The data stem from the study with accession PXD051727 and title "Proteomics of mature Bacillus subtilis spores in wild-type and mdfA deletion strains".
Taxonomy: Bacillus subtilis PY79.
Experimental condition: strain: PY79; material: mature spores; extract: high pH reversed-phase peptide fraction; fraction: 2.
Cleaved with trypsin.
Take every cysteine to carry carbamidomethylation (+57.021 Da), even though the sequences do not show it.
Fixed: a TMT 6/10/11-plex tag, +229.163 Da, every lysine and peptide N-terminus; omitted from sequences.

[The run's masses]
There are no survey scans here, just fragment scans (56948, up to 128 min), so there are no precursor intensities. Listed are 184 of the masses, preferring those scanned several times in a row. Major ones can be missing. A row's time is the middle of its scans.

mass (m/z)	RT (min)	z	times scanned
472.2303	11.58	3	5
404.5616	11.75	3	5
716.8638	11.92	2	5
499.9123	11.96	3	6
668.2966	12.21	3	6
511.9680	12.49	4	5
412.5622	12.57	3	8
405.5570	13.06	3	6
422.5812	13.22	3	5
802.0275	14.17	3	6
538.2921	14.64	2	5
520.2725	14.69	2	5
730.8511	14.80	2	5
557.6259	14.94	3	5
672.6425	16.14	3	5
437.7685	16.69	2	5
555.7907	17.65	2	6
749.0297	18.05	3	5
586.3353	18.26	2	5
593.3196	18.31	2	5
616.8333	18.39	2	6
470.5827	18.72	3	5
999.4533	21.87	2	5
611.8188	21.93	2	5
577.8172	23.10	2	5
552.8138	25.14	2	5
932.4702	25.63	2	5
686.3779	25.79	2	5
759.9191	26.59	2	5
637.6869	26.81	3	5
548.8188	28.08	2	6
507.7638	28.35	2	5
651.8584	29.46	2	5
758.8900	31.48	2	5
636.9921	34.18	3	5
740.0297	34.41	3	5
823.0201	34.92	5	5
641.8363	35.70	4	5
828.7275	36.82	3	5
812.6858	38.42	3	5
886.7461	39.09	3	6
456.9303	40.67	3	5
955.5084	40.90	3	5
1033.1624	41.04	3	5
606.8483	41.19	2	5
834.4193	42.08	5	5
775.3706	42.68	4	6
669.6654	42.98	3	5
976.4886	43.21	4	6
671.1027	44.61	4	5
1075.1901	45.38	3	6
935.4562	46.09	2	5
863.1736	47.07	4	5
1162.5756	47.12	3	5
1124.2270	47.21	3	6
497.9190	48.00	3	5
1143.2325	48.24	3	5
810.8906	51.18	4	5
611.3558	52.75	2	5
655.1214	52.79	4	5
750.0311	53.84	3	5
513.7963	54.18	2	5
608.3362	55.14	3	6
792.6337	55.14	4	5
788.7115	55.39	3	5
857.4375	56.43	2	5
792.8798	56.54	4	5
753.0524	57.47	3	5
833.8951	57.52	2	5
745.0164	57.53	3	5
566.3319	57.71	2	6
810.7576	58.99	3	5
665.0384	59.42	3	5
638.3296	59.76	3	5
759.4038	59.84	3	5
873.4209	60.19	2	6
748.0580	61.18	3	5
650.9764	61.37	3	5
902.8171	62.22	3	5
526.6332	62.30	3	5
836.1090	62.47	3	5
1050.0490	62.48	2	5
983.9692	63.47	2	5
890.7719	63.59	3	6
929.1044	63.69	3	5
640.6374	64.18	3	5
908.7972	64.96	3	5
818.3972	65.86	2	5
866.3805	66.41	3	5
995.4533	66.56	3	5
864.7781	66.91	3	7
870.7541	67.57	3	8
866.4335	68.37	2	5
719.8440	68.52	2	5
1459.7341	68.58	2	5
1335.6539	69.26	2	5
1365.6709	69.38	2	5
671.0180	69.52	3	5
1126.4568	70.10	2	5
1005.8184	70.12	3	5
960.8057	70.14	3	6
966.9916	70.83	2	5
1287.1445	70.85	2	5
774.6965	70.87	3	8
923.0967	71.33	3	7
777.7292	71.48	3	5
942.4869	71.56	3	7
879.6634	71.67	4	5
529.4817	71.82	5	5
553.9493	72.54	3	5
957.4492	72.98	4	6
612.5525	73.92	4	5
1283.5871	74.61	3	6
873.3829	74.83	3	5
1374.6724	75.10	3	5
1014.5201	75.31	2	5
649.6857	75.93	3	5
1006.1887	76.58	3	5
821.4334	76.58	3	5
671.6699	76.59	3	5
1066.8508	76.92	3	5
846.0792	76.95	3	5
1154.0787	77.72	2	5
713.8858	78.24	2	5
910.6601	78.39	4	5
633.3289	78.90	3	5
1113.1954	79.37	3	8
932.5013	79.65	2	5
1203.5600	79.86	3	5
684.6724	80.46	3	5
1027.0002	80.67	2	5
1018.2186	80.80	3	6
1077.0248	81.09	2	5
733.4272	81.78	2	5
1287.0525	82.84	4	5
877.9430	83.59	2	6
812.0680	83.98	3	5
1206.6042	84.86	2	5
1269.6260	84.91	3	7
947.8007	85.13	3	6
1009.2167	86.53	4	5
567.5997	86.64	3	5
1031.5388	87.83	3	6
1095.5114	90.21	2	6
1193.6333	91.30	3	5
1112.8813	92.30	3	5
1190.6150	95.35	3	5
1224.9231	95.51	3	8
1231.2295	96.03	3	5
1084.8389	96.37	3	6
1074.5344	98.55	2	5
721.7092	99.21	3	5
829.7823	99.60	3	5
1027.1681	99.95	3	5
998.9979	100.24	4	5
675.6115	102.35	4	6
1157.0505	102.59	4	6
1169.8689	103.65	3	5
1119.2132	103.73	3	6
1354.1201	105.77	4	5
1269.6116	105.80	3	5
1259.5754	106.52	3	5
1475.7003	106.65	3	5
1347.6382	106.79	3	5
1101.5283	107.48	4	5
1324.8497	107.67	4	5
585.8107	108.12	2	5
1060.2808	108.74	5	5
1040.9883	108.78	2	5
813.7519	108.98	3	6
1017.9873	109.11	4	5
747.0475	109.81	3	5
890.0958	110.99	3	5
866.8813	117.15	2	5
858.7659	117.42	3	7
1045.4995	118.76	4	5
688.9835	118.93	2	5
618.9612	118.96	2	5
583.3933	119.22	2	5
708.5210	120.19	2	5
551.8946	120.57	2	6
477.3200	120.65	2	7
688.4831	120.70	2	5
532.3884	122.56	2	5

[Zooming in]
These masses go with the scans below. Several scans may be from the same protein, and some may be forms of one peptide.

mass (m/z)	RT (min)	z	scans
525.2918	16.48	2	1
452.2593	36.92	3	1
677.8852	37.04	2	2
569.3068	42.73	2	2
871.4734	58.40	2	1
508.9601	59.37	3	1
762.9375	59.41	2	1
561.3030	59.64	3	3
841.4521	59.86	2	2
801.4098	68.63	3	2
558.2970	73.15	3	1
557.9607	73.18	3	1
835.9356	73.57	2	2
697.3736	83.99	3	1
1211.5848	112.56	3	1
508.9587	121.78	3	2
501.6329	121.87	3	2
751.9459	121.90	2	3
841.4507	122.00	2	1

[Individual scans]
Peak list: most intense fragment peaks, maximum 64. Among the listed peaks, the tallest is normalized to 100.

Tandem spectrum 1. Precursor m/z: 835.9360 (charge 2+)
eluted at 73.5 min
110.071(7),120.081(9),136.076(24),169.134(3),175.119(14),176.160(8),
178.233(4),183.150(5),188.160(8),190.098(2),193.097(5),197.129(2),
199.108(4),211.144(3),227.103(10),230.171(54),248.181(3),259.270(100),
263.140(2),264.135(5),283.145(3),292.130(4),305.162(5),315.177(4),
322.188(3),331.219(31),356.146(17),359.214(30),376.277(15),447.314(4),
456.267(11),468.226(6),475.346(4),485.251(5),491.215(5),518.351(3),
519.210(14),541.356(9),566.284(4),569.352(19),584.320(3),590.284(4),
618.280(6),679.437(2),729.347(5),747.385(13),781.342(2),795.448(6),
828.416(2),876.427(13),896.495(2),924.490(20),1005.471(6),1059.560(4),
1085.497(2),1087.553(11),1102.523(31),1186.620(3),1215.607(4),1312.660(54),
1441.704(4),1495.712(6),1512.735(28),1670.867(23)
Rank 1: EPLPEEYVYFR, probability 99%
Protein: Alanine dehydrogenase (ald, Q08352)
Peak annotations: 120.081 immonium F; 136.076 immonium Y; 175.119 y1; 183.150 internal PL-CO; 199.108 internal PE-CO; 211.144 internal PL; 227.103 internal PE; 230.171 cleaved tag; 263.140 internal YV; 305.162 y2-NH3; 322.188 y2; 331.219 a1; 356.146 internal PEE; 359.214 b1; 456.267 b2; 468.226 y3-NH3; 485.251 y3; 519.210 internal PEEY; 541.356 a3; 566.284 internal PLPEE; 569.352 b3; 584.320 y4; 618.280 internal PEEYV; 729.347 internal PLPEEY; 747.385 y5; 781.342 internal PEEYVY; 795.448 b5; 876.427 y6; 896.495 a6; 924.490 b6; 1005.471 y7; 1059.560 a7; 1085.497 y8-NH3; 1087.553 b7; 1102.523 y8; 1186.620 b8; 1215.607 y9; 1312.660 y10; 1670.867 precursor

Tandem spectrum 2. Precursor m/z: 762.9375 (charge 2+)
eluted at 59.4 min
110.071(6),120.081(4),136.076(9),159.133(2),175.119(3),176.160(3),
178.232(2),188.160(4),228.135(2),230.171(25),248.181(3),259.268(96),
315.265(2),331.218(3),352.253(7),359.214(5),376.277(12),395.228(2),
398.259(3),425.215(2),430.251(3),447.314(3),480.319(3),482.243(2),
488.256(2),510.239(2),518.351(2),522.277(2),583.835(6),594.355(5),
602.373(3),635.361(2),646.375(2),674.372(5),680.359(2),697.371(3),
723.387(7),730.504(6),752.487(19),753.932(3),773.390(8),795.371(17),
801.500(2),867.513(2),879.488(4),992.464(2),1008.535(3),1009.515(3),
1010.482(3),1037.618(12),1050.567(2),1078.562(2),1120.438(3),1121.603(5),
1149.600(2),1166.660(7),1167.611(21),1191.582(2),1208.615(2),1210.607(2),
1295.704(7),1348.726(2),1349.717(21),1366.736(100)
Rank 1: EEGLDIVAAK and a sodium ion in place of a proton (+21.982 Da), position not fixed by the fragments, probability 90%
Protein: Dihydrolipoyl dehydrogenase (pdhD, P21880)
Peak annotations: 230.171 cleaved tag; 331.218 a1; 359.214 b1; 376.277 y1; 447.314 y2; 488.256 b2; 518.351 y3; 583.835 y9++; 730.504 y5; 753.932 precursor-H2O++; 795.371 b5; 867.513 y6; 1037.618 y8; 1050.567 a8; 1078.562 b8; 1121.603 a9; 1149.600 b9; 1166.660 y9

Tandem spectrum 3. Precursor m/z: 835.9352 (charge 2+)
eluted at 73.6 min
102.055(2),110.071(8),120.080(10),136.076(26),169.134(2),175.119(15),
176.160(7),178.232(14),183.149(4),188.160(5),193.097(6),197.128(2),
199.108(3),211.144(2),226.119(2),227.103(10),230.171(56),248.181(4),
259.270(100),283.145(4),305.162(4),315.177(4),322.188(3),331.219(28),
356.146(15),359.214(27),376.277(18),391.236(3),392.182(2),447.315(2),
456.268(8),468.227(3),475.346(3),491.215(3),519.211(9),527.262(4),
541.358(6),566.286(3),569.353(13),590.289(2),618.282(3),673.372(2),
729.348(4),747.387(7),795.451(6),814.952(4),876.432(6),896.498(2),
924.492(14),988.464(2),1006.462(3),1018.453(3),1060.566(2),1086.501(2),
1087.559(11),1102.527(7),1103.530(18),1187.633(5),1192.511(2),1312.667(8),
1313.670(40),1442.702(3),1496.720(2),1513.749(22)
Same precursor as scan 1 and at about the same time. Recurring here: that scan's b6, b7, y1, y2, y5, y6, y8 and y10.
Rank 1: EPLPEEYVYFR, probability 99%
Protein: Alanine dehydrogenase (ald, Q08352)
Peak annotations: 102.055 immonium E; 120.080 immonium F; 136.076 immonium Y; 175.119 y1; 230.171 cleaved tag; 305.162 y2-NH3; 322.188 y2; 331.219 a1; 356.146 internal PEE; 359.214 b1; 392.182 internal EYV; 456.268 b2; 468.227 y3-NH3; 519.211 internal PEEY; 541.358 a3; 566.286 internal PLPEE; 569.353 b3; 618.282 internal PEEYV; 729.348 internal PLPEEY; 747.387 y5; 795.451 b5; 876.432 y6; 896.498 a6; 924.492 b6; 1087.559 b7; 1102.527 y8; 1312.667 y10

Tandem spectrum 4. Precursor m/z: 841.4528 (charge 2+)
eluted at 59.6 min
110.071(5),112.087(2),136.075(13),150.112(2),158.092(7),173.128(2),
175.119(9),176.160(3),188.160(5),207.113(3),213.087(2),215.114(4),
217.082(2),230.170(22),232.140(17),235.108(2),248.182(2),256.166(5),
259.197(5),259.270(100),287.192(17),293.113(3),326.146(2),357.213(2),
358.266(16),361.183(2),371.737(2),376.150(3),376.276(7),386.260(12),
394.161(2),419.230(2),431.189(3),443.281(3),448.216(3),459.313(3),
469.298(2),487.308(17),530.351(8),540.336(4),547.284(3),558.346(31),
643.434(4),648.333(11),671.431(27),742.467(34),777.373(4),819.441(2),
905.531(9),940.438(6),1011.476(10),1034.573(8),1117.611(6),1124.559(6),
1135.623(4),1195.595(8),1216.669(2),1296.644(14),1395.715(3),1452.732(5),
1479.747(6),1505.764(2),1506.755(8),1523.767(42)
Rank 1: GVTAIAYETVSEGR, probability 99%
Protein: Alanine dehydrogenase (ald, Q08352)
Peak annotations: 112.087 immonium R-NH3; 136.075 immonium Y; 158.092 y1-NH3; 175.119 y1; 207.113 internal AY-CO; 215.114 y2-NH3; 217.082 internal SE; 230.170 cleaved tag; 232.140 y2; 235.108 internal AY; 256.166 internal AIA; 259.197 a1; 287.192 b1; 293.113 internal YE; 357.213 internal TAIA; 358.266 a2; 361.183 y3; 376.150 internal YET-H2O; 386.260 b2; 394.161 internal YET; 419.230 internal AIAY; 431.189 y4-NH3; 448.216 y4; 459.313 a3; 469.298 b3-H2O; 487.308 b3; 530.351 a4; 540.336 b4-H2O; 547.284 y5; 558.346 b4; 643.434 a5; 648.333 y6; 671.431 b5; 742.467 b6; 777.373 y7; 905.531 b7; 940.438 y8; 1011.476 y9; 1034.573 b8; 1117.611 b9-H2O; 1124.559 y10; 1135.623 b9; 1195.595 y11; 1216.669 b10-H2O; 1296.644 y12; 1395.715 y13

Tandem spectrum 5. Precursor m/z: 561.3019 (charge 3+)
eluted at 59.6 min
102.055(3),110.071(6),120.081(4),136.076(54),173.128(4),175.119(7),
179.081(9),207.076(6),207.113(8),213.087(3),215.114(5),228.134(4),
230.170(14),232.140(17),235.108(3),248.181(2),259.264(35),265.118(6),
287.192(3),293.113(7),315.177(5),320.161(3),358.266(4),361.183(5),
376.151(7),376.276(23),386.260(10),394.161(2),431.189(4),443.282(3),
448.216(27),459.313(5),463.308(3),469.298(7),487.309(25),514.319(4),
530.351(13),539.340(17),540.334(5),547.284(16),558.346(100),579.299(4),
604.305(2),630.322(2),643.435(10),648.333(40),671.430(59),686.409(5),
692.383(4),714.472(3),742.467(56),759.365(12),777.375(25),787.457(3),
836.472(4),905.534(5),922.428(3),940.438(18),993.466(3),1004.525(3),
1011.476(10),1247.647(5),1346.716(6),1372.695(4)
The same neutral mass as scan 4, at another charge and at about the same time. The peaks in common include that scan's y2, y3, y4, y5, y6, y7, y8 and y9.
Rank 1: GVTAIAYETVSEGR, probability 99%
Protein: Alanine dehydrogenase (ald, Q08352)
Peak annotations: 102.055 immonium E; 136.076 immonium Y; 175.119 y1; 207.113 internal AY-CO; 215.114 y2-NH3; 230.170 cleaved tag; 232.140 y2; 235.108 internal AY; 265.118 internal YE-CO; 287.192 b1; 293.113 internal YE; 358.266 a2; 361.183 y3; 376.151 internal YET-H2O; 386.260 b2; 394.161 internal YET; 431.189 y4-NH3; 448.216 y4; 459.313 a3; 469.298 b3-H2O; 487.309 b3; 530.351 a4; 540.334 b4-H2O; 547.284 y5; 558.346 b4; 630.322 y6-H2O; 643.435 a5; 648.333 y6; 671.430 b5; 714.472 a6; 742.467 b6; 759.365 y7-H2O; 777.375 y7; 905.534 b7; 922.428 y8-H2O; 940.438 y8; 993.466 y9-H2O; 1011.476 y9

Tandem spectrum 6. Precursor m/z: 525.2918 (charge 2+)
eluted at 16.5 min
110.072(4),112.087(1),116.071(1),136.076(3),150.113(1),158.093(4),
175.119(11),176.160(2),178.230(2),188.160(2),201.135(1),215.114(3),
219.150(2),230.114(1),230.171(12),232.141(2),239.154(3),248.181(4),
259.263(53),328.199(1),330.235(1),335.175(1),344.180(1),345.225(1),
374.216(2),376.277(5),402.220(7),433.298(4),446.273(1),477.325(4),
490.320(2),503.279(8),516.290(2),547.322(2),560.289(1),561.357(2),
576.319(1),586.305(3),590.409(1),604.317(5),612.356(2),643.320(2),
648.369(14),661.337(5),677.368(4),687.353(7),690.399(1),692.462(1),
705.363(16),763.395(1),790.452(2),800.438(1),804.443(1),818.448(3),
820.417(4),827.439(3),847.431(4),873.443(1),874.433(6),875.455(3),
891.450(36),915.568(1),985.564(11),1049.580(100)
Rank 1: GDTTTIGR, probability 99%
Protein: Aspartokinase 1 (dapG, Q04795)
Peak annotations: 112.087 immonium R-NH3; 158.093 y1-NH3; 175.119 y1; 215.114 y2-NH3; 230.171 cleaved tag; 232.141 y2; 328.199 y3-NH3; 345.225 y3; 402.220 b2; 446.273 y4; 516.290 precursor-H2O++; 547.322 y5; 576.319 a4; 586.305 b4-H2O; 604.317 b4; 648.369 y6; 677.368 a5; 687.353 b5-H2O; 705.363 b5; 763.395 y7; 790.452 a6; 800.438 b6-H2O; 818.448 b6; 1049.580 precursor

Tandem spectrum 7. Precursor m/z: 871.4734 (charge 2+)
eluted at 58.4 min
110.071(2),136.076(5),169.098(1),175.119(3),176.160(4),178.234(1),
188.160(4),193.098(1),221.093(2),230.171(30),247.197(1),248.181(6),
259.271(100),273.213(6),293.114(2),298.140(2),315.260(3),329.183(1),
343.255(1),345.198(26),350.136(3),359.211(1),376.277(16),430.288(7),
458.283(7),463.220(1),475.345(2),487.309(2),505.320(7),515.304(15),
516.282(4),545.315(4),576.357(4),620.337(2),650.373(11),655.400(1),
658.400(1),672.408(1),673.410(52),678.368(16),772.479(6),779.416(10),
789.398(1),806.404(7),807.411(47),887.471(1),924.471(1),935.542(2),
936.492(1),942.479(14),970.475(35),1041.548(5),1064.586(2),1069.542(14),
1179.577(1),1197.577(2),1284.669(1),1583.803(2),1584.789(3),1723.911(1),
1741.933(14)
Rank 1: DLGYEYVPAEK, probability 99%
Protein: Alanine dehydrogenase (ald, Q08352)
Peak annotations: 136.076 immonium Y; 169.098 internal PA; 193.098 internal GY-CO; 221.093 internal GY; 230.171 cleaved tag; 293.114 internal YE; 298.140 internal PAE; 345.198 b1; 350.136 internal GYE; 376.277 y1; 430.288 a2; 458.283 b2; 463.220 internal LGYE; 487.309 a3; 505.320 y2; 515.304 b3; 576.357 y3; 650.373 a4; 655.400 y4-H2O; 673.410 y4; 678.368 b4; 772.479 y5; 779.416 a5; 789.398 b5-H2O; 807.411 b5; 935.542 y6; 942.479 a6; 970.475 b6; 1041.548 a7; 1064.586 y7; 1069.542 b7; 1284.669 y9

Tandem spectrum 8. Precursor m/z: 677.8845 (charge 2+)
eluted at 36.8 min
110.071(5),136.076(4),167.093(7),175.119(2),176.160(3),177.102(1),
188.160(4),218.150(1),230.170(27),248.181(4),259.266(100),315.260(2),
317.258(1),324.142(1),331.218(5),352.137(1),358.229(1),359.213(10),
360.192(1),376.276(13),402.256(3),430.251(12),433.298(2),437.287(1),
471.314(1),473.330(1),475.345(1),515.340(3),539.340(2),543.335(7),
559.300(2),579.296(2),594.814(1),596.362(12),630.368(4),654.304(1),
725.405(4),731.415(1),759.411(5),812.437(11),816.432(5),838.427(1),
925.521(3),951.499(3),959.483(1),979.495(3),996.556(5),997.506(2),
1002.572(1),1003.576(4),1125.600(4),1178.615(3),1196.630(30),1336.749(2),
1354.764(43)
Rank 1: EAISEGYK, probability 99%
Protein: Aspartokinase 1 (dapG, Q04795)
Peak annotations: 136.076 immonium Y; 230.170 cleaved tag; 331.218 a1; 359.213 b1; 376.276 y1; 402.256 a2; 430.251 b2; 515.340 a3; 539.340 y2; 543.335 b3; 596.362 y3; 630.368 b4; 725.405 y4; 731.415 a5; 759.411 b5; 812.437 y5; 816.432 b6; 925.521 y6; 951.499 a7; 979.495 b7; 996.556 y7; 1354.764 precursor

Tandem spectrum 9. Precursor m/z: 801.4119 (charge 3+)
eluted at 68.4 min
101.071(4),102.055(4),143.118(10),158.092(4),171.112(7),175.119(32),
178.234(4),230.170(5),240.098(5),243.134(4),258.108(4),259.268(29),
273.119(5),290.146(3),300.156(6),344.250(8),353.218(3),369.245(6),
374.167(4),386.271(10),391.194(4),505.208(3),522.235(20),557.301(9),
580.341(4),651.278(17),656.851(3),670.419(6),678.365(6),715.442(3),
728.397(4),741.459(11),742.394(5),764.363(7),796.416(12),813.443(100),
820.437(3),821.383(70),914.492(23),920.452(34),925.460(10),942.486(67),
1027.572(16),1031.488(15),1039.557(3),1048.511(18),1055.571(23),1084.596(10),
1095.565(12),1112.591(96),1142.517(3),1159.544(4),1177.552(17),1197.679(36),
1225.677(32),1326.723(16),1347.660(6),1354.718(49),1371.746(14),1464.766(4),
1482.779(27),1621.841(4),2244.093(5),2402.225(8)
Rank 1: RPNTDELGLEQVGIEMTDR, probability 99%
Protein: Dihydrolipoyl dehydrogenase (pdhD, P21880)
Peak annotations: 101.071 immonium Q; 102.055 immonium E; 143.118 internal LG-CO; 158.092 y1-NH3; 171.112 internal LG; 175.119 y1; 230.170 cleaved tag; 240.098 internal EQ-H2O; 243.134 internal EL; 258.108 internal EQ; 273.119 y2-NH3; 290.146 y2; 300.156 internal ELG; 374.167 y3-NH3; 386.271 b1; 391.194 y3; 505.208 y4-NH3; 522.235 y4; 580.341 b3-NH3; 651.278 y5; 764.363 y6; 796.416 b5-NH3; 813.443 b5; 821.383 y7; 914.492 a6; 920.452 y8; 925.460 b6-NH3; 942.486 b6; 1027.572 a7; 1031.488 y9-NH3; 1048.511 y9; 1055.571 b7; 1084.596 a8; 1095.565 b8-NH3; 1112.591 b8; 1159.544 y10-H2O; 1177.552 y10; 1197.679 a9; 1225.677 b9; 1326.723 a10; 1347.660 y12; 1354.718 b10; 1464.766 b11-H2O; 1482.779 b11; 1621.841 b13-NH3; 2402.225 precursor

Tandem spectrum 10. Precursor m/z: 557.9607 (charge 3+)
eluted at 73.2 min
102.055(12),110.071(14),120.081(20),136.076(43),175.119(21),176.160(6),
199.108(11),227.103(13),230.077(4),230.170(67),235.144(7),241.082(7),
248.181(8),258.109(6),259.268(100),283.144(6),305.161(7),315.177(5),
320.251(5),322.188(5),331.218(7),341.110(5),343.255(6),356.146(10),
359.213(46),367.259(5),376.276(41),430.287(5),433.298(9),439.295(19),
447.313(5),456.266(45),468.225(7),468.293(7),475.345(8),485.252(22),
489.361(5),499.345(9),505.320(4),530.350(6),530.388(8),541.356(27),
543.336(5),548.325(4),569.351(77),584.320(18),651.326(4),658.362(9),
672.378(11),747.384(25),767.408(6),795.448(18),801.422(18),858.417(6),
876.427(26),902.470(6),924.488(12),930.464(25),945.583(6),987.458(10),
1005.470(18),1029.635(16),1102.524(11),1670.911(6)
Rank 1: EPLPEEYVYFR selected as M+1, probability 99%
Protein: Alanine dehydrogenase (ald, Q08352)
Peak annotations: 102.055 immonium E; 120.081 immonium F; 136.076 immonium Y; 175.119 y1; 199.108 internal PE-CO; 227.103 internal PE; 230.170 cleaved tag; 305.161 y2-NH3; 322.188 y2; 331.218 a1; 356.146 internal PEE; 359.213 b1; 456.266 b2; 468.225 y3-NH3; 485.252 y3; 541.356 a3; 569.351 b3; 584.320 y4; 747.384 y5; 795.448 b5; 858.417 y6-H2O; 876.427 y6; 924.488 b6; 987.458 y7-H2O; 1005.470 y7; 1102.524 y8

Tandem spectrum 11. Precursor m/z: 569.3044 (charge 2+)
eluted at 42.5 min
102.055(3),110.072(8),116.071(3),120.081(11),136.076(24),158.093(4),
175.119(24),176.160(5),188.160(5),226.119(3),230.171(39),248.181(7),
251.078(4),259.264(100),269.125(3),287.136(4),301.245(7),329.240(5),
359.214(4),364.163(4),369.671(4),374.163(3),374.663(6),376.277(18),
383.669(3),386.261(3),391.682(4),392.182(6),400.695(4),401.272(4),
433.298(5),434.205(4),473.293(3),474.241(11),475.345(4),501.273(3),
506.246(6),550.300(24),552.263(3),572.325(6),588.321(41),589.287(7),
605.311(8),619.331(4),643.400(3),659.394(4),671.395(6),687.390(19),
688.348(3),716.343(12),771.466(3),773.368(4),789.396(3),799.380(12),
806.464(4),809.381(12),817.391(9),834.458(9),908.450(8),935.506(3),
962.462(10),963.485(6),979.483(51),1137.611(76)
Rank 1: VGSDVFER, probability 90%
Protein: Aspartokinase 1 (dapG, Q04795)
Peak annotations: 102.055 immonium E; 120.081 immonium F; 158.093 y1-NH3; 175.119 y1; 230.171 cleaved tag; 287.136 y2-NH3; 301.245 a1; 329.240 b1; 386.261 b2; 434.205 y3-NH3; 473.293 b3; 550.300 y4; 588.321 b4; 659.394 a5; 687.390 b5; 806.464 a6; 809.381 y7; 834.458 b6; 1137.611 precursor

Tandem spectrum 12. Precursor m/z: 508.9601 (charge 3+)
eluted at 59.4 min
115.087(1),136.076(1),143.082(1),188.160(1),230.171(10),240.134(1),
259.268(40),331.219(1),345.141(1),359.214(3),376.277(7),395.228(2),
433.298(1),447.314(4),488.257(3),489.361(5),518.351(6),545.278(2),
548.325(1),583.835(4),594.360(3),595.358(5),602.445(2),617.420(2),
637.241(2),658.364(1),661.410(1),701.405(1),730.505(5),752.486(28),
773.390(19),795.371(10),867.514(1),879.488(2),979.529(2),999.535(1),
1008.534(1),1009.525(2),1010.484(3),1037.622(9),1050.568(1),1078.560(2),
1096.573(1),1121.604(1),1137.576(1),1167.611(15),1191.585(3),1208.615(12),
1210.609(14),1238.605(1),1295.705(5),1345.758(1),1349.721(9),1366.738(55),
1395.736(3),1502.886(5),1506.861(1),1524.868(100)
Rank 1: EEGLDIVAAK with a sodium ion in place of a proton (+21.982 Da) (unlocalised), probability 40%
Protein: Dihydrolipoyl dehydrogenase (pdhD, P21880), if the peptide is right
Peak annotations: 230.171 cleaved tag; 331.219 a1; 359.214 b1; 376.277 y1; 447.314 y2; 488.257 b2; 518.351 y3; 545.278 b3; 583.835 y9++; 617.420 y4; 658.364 b4; 730.505 y5; 795.371 b5; 867.514 y6; 1037.622 y8; 1050.568 a8; 1078.560 b8; 1524.868 precursor

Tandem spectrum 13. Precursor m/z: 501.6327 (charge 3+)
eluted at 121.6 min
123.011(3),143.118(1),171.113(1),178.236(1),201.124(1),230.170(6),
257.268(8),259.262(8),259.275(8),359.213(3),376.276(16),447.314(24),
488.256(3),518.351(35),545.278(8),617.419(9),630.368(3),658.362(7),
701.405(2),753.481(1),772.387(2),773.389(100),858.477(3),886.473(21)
Compared with scan 2, the neutral mass is about 21.98 Da lighter. Shared peaks include that scan's b1, b2, y1, y2 and y3. Moved by the same mass: that scan's b5 to 773.389.
Rank 1: EEGLDIVAAK, probability 99%
Protein: Dihydrolipoyl dehydrogenase (pdhD, P21880)
Peak annotations: 143.118 internal GL-CO; 171.113 internal GL; 230.170 cleaved tag; 359.213 b1; 376.276 y1; 447.314 y2; 488.256 b2; 518.351 y3; 545.278 b3; 617.419 y4; 630.368 a4; 658.362 b4; 773.389 b5; 858.477 a6; 886.473 b6

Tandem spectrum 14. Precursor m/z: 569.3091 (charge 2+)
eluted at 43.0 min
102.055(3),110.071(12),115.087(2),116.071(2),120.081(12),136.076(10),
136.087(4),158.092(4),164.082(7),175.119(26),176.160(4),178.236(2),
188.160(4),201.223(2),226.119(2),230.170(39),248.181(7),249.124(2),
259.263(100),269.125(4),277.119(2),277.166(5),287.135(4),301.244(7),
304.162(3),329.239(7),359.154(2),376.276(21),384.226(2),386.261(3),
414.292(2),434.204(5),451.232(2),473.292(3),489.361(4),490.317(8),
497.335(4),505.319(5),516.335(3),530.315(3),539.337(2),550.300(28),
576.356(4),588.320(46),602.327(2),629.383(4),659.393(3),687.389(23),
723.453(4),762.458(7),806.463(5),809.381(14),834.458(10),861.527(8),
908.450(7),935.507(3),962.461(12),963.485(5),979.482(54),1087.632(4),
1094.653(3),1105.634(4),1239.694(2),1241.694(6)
Same precursor as scan 11. The peaks in common include that scan's b2, b3, b4, b5, b6, y1, y4 and y7.
Rank 1: VGSDVFER, probability 99%
Protein: Aspartokinase 1 (dapG, Q04795)
Peak annotations: 102.055 immonium E; 120.081 immonium F; 158.092 y1-NH3; 175.119 y1; 230.170 cleaved tag; 287.135 y2-NH3; 301.244 a1; 304.162 y2; 329.239 b1; 359.154 internal GSDV; 386.261 b2; 434.204 y3-NH3; 451.232 y3; 473.292 b3; 550.300 y4; 588.320 b4; 659.393 a5; 687.389 b5; 806.463 a6; 809.381 y7; 834.458 b6

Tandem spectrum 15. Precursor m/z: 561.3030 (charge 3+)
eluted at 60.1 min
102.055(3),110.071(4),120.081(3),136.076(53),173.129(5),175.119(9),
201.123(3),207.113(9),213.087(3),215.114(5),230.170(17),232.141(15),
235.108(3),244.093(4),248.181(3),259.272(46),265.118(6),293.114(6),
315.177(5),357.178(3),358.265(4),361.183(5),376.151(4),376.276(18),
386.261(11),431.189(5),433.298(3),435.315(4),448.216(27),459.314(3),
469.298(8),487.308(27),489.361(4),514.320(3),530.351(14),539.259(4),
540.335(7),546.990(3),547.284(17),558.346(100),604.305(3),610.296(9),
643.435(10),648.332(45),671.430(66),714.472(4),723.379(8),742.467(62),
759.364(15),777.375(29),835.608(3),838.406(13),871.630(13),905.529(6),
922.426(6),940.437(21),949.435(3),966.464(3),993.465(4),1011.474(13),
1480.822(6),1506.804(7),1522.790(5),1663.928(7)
The same precursor as scan 5. The peaks in common include that scan's y2, y3, y4, y5, y6, y7, y8 and y9.
Rank 1: GVTAIAYETVSEGR, probability 99%
Protein: Alanine dehydrogenase (ald, Q08352)
Peak annotations: 102.055 immonium E; 136.076 immonium Y; 173.129 internal VT-CO; 175.119 y1; 201.123 internal VT; 207.113 internal AY-CO; 215.114 y2-NH3; 230.170 cleaved tag; 232.141 y2; 235.108 internal AY; 265.118 internal YE-CO; 293.114 internal YE; 358.265 a2; 361.183 y3; 386.261 b2; 431.189 y4-NH3; 448.216 y4; 459.314 a3; 469.298 b3-H2O; 487.308 b3; 530.351 a4; 540.335 b4-H2O; 547.284 y5; 558.346 b4; 643.435 a5; 648.332 y6; 671.430 b5; 714.472 a6; 742.467 b6; 759.364 y7-H2O; 777.375 y7; 905.529 b7; 922.426 y8-H2O; 940.437 y8; 993.465 y9-H2O; 1011.474 y9

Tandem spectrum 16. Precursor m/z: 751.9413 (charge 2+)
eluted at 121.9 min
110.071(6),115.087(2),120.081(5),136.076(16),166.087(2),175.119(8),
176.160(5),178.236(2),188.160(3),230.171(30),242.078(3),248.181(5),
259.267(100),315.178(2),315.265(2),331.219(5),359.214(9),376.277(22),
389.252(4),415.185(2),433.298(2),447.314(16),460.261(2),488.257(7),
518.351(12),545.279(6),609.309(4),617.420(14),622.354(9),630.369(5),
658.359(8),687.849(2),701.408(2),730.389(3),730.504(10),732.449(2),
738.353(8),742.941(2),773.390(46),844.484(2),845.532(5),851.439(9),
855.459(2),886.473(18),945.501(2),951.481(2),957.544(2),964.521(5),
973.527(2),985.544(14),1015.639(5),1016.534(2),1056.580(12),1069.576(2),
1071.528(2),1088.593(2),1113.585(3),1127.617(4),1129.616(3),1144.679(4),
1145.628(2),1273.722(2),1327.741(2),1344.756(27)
The same neutral mass as scan 13, at another charge and at about the same time. The peaks in common include that scan's b3, b4, b5, b6, y1, y2, y3 and y4.
Rank 1: EEGLDIVAAK, probability 90%
Protein: Dihydrolipoyl dehydrogenase (pdhD, P21880)
Peak annotations: 230.171 cleaved tag; 331.219 a1; 359.214 b1; 376.277 y1; 415.185 internal EGLD; 447.314 y2; 460.261 a2; 488.257 b2; 518.351 y3; 545.279 b3; 617.420 y4; 630.369 a4; 658.359 b4; 730.504 y5; 742.941 precursor-H2O++; 773.390 b5; 845.532 y6; 886.473 b6; 957.544 a7; 985.544 b7; 1015.639 y8; 1056.580 b8; 1127.617 b9; 1144.679 y9

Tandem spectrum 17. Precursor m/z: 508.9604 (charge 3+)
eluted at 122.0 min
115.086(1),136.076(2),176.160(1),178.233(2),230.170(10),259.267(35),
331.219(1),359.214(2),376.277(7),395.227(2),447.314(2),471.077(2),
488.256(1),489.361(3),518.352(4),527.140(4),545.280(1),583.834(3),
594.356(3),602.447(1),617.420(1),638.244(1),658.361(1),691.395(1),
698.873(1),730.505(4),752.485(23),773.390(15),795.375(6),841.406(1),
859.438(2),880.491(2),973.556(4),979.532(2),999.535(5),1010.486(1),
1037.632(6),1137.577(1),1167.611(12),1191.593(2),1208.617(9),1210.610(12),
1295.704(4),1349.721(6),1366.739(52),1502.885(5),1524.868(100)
Rank 1: EEGLDIVAAK with a sodium ion in place of a proton (+21.982 Da) (unlocalised), probability 40%
Protein: Dihydrolipoyl dehydrogenase (pdhD, P21880), if the peptide is right
Peak annotations: 230.170 cleaved tag; 331.219 a1; 359.214 b1; 376.277 y1; 447.314 y2; 488.256 b2; 518.352 y3; 545.280 b3; 583.834 y9++; 617.420 y4; 658.361 b4; 730.505 y5; 795.375 b5; 1524.868 precursor

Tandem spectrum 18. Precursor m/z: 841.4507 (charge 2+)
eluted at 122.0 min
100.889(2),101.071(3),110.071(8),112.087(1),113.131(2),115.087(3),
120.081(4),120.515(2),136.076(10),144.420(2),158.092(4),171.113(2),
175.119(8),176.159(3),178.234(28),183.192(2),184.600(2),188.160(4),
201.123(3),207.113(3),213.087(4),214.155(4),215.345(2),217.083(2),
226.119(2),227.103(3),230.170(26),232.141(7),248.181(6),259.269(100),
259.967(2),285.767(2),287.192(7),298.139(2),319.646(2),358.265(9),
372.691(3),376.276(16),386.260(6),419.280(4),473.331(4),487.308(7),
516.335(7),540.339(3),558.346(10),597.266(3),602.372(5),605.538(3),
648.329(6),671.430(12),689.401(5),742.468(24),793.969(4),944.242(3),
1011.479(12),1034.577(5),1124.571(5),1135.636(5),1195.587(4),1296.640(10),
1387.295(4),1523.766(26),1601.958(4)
The same neutral mass as scan 15, at another charge, but 62 min later. Shared peaks include that scan's b3, b4, b5, b6, y1, y2, y6 and y9.
Rank 1: GVTAIAYETVSEGR, probability 99%
Protein: Alanine dehydrogenase (ald, Q08352)
Peak annotations: 112.087 immonium R-NH3; 136.076 immonium Y; 158.092 y1-NH3; 175.119 y1; 230.170 cleaved tag; 232.141 y2; 287.192 b1; 358.265 a2; 386.260 b2; 487.308 b3; 540.339 b4-H2O; 558.346 b4; 648.329 y6; 671.430 b5; 742.468 b6; 1011.479 y9; 1034.577 b8; 1124.571 y10; 1135.636 b9; 1195.587 y11; 1296.640 y12

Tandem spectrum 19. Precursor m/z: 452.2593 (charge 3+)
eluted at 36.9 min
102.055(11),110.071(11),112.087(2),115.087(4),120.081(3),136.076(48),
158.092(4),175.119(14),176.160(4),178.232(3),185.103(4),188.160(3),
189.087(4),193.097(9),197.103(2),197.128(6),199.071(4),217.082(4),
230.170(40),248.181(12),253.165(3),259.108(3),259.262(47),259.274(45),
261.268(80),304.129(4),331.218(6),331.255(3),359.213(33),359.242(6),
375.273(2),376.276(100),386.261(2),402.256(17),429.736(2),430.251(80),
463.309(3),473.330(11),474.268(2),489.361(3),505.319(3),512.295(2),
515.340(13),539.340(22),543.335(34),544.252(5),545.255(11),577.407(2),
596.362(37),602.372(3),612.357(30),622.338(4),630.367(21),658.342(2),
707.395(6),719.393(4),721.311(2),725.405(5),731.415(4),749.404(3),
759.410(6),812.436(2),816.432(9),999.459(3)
The same neutral mass as scan 8, in a different charge state and at about the same time. Recurring here: scan 8's b4, b5, b6, y1, y2, y3, y4 and y5.
Rank 1: EAISEGYK, probability 99%
Protein: Aspartokinase 1 (dapG, Q04795)
Peak annotations: 102.055 immonium E; 136.076 immonium Y; 189.087 internal SE-CO; 199.071 internal SE-H2O; 217.082 internal SE; 230.170 cleaved tag; 331.218 a1; 359.213 b1; 376.276 y1; 402.256 a2; 430.251 b2; 515.340 a3; 539.340 y2; 543.335 b3; 596.362 y3; 602.372 a4; 612.357 b4-H2O; 630.367 b4; 707.395 y4-H2O; 725.405 y4; 731.415 a5; 759.410 b5; 812.436 y5; 816.432 b6

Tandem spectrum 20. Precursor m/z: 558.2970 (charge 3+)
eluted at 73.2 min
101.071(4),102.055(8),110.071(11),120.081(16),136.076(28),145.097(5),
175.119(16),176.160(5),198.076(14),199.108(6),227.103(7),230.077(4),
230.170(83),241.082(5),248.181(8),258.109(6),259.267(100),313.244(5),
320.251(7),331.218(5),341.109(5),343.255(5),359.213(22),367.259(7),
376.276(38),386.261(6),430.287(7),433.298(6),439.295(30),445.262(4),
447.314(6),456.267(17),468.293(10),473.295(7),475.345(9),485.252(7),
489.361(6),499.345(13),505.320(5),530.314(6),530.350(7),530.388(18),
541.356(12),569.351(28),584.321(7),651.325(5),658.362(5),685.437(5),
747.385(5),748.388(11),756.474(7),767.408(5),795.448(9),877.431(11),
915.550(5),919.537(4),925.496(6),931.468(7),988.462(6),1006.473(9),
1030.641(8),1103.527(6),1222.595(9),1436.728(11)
Rank 1: EPLPEEYVYFR selected as M+2, probability 99%
Protein: Alanine dehydrogenase (ald, Q08352)
Peak annotations: 102.055 immonium E; 120.081 immonium F; 136.076 immonium Y; 175.119 y1; 230.170 cleaved tag; 331.218 a1; 359.213 b1; 456.267 b2; 485.252 y3; 541.356 a3; 569.351 b3; 584.321 y4; 747.385 y5; 748.388 y5 iso1; 795.448 b5

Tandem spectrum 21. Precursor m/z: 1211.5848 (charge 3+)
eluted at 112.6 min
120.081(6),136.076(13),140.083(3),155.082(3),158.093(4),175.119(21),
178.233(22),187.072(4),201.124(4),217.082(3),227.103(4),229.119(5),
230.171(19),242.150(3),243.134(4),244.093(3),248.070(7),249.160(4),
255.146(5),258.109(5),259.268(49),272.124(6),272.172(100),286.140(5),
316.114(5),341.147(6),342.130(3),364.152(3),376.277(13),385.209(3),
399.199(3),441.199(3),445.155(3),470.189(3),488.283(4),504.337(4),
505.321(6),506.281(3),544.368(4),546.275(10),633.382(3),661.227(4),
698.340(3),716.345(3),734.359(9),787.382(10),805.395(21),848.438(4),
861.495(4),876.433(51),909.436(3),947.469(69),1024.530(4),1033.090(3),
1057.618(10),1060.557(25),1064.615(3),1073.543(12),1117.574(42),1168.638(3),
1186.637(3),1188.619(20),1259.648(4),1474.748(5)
Rank 1: GGSDTSAAALGAAVDAEYIDIFTDVEGVM(+15.99)TADPR selected as M+2, probability 85%
Protein: Aspartokinase 1 (dapG, Q04795)
Peak annotations: 120.081 immonium F; 136.076 immonium Y; 158.093 y1-NH3; 175.119 y1; 187.072 internal DA; 201.124 internal ID-CO; 217.082 internal DT; 229.119 internal ID; 230.171 cleaved tag; 242.150 internal ALG; 255.146 y2-NH3; 272.172 y2; 286.140 internal AVD; 316.114 internal DAE; 364.152 internal AEY; 385.209 internal VEGV; 546.275 b4; 716.345 b6-H2O; 734.359 b6; 787.382 b7-H2O; 805.395 b7; 848.438 a8; 876.433 b8; 947.469 b9; 1060.557 b10; 1117.574 b11; 1188.619 b12; 1259.648 b13

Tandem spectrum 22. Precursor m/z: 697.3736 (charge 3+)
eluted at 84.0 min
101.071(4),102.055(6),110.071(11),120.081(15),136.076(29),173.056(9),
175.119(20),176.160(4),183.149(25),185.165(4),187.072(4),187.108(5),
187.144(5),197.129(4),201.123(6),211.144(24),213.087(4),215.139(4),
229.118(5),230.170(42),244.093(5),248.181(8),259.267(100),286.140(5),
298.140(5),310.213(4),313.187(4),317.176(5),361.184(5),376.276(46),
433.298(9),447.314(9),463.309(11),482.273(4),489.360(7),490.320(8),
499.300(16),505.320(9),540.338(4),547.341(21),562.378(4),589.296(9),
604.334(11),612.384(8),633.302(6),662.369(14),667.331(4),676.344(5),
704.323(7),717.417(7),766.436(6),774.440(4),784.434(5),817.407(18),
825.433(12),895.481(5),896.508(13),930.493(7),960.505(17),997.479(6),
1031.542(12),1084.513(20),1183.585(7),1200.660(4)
Rank 1: M(+15.99)AVGLGADVTIIDLN(+0.98)ADR, probability 95%
Protein: Alanine dehydrogenase (ald, Q08352)
Peak annotations: 175.119 y1; 230.170 cleaved tag; 361.184 y3; 540.338 b4-CH4SO; 589.296 y5; 604.334 b4; 704.323 y6; 717.417 b5; 774.440 b6; 817.407 y7; 896.508 b8-CH4SO; 930.493 y8; 960.505 b8; 1031.542 y9

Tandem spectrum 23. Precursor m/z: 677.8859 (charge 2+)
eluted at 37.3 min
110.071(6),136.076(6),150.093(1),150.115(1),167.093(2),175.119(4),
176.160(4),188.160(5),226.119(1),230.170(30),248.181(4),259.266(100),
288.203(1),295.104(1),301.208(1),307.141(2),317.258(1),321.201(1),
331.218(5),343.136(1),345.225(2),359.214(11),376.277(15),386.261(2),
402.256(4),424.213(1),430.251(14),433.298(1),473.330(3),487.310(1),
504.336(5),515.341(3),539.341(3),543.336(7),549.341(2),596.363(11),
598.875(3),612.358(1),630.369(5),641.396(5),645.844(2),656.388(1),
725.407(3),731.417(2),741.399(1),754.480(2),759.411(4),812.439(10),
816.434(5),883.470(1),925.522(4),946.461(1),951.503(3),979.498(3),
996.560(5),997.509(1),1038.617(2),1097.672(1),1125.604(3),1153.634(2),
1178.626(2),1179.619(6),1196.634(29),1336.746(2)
The same neutral mass as scan 19, in a different charge state and at about the same time. Recurring here: that scan's b4, b5, b6, y1, y2, y3, y4 and y5.
Rank 1: EAISEGYK, probability 99%
Protein: Aspartokinase 1 (dapG, Q04795)
Peak annotations: 136.076 immonium Y; 230.170 cleaved tag; 331.218 a1; 359.214 b1; 376.277 y1; 402.256 a2; 430.251 b2; 515.341 a3; 539.341 y2; 543.336 b3; 596.363 y3; 612.358 b4-H2O; 630.369 b4; 725.407 y4; 731.417 a5; 741.399 b5-H2O; 759.411 b5; 812.439 y5; 816.434 b6; 925.522 y6; 951.503 a7; 979.498 b7; 996.560 y7

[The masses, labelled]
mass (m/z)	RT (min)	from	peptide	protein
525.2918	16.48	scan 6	GDTTTIGR	dapG
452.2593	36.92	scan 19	EAISEGYK	dapG
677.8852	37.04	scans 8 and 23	EAISEGYK	dapG
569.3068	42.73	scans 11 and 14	VGSDVFER	dapG
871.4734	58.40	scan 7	DLGYEYVPAEK	ald
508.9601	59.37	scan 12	EEGLDIVAAK with a sodium ion in place of a proton (+21.982 Da) (unlocalised) (only a guess)	pdhD, if the peptide is right
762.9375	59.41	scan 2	EEGLDIVAAK and a sodium ion in place of a proton (+21.982 Da), position not fixed by the fragments	pdhD
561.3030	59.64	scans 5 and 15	GVTAIAYETVSEGR	ald
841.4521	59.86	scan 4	GVTAIAYETVSEGR	ald
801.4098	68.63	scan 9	RPNTDELGLEQVGIEMTDR	pdhD
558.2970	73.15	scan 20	EPLPEEYVYFR selected as M+2	ald
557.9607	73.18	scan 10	EPLPEEYVYFR selected as M+1	ald
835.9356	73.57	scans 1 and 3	EPLPEEYVYFR	ald
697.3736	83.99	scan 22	M(+15.99)AVGLGADVTIIDLN(+0.98)ADR	ald
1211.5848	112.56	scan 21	GGSDTSAAALGAAVDAEYIDIFTDVEGVM(+15.99)TADPR selected as M+2	dapG
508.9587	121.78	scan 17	EEGLDIVAAK + a sodium ion in place of a proton (+21.982 Da) (site open) (only a guess)	pdhD, if the peptide is right
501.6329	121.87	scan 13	EEGLDIVAAK	pdhD
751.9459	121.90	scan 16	EEGLDIVAAK	pdhD
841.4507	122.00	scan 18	GVTAIAYETVSEGR	ald

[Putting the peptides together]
- Scans 1, 3, 4, 5, 7, 10, 15, 18, 20 and 22: 4 peptides of Alanine dehydrogenase (ald, Q08352). These scans cover residues 75-85, 110-123, 184-201 and 357-367 of its 378 residues.
- Scans 2, 9, 13 and 16: 2 peptides of Dihydrolipoyl dehydrogenase (pdhD, P21880). These scans cover residues 276-294 and 371-380 of its 470 residues. Scans 12 and 17 may belong here too.
- Scans 6, 8, 11, 14, 19, 21 and 23: 4 peptides of Aspartokinase 1 (dapG, Q04795). These scans cover residues 28-35, 148-189 and 253-260 of its 404 residues.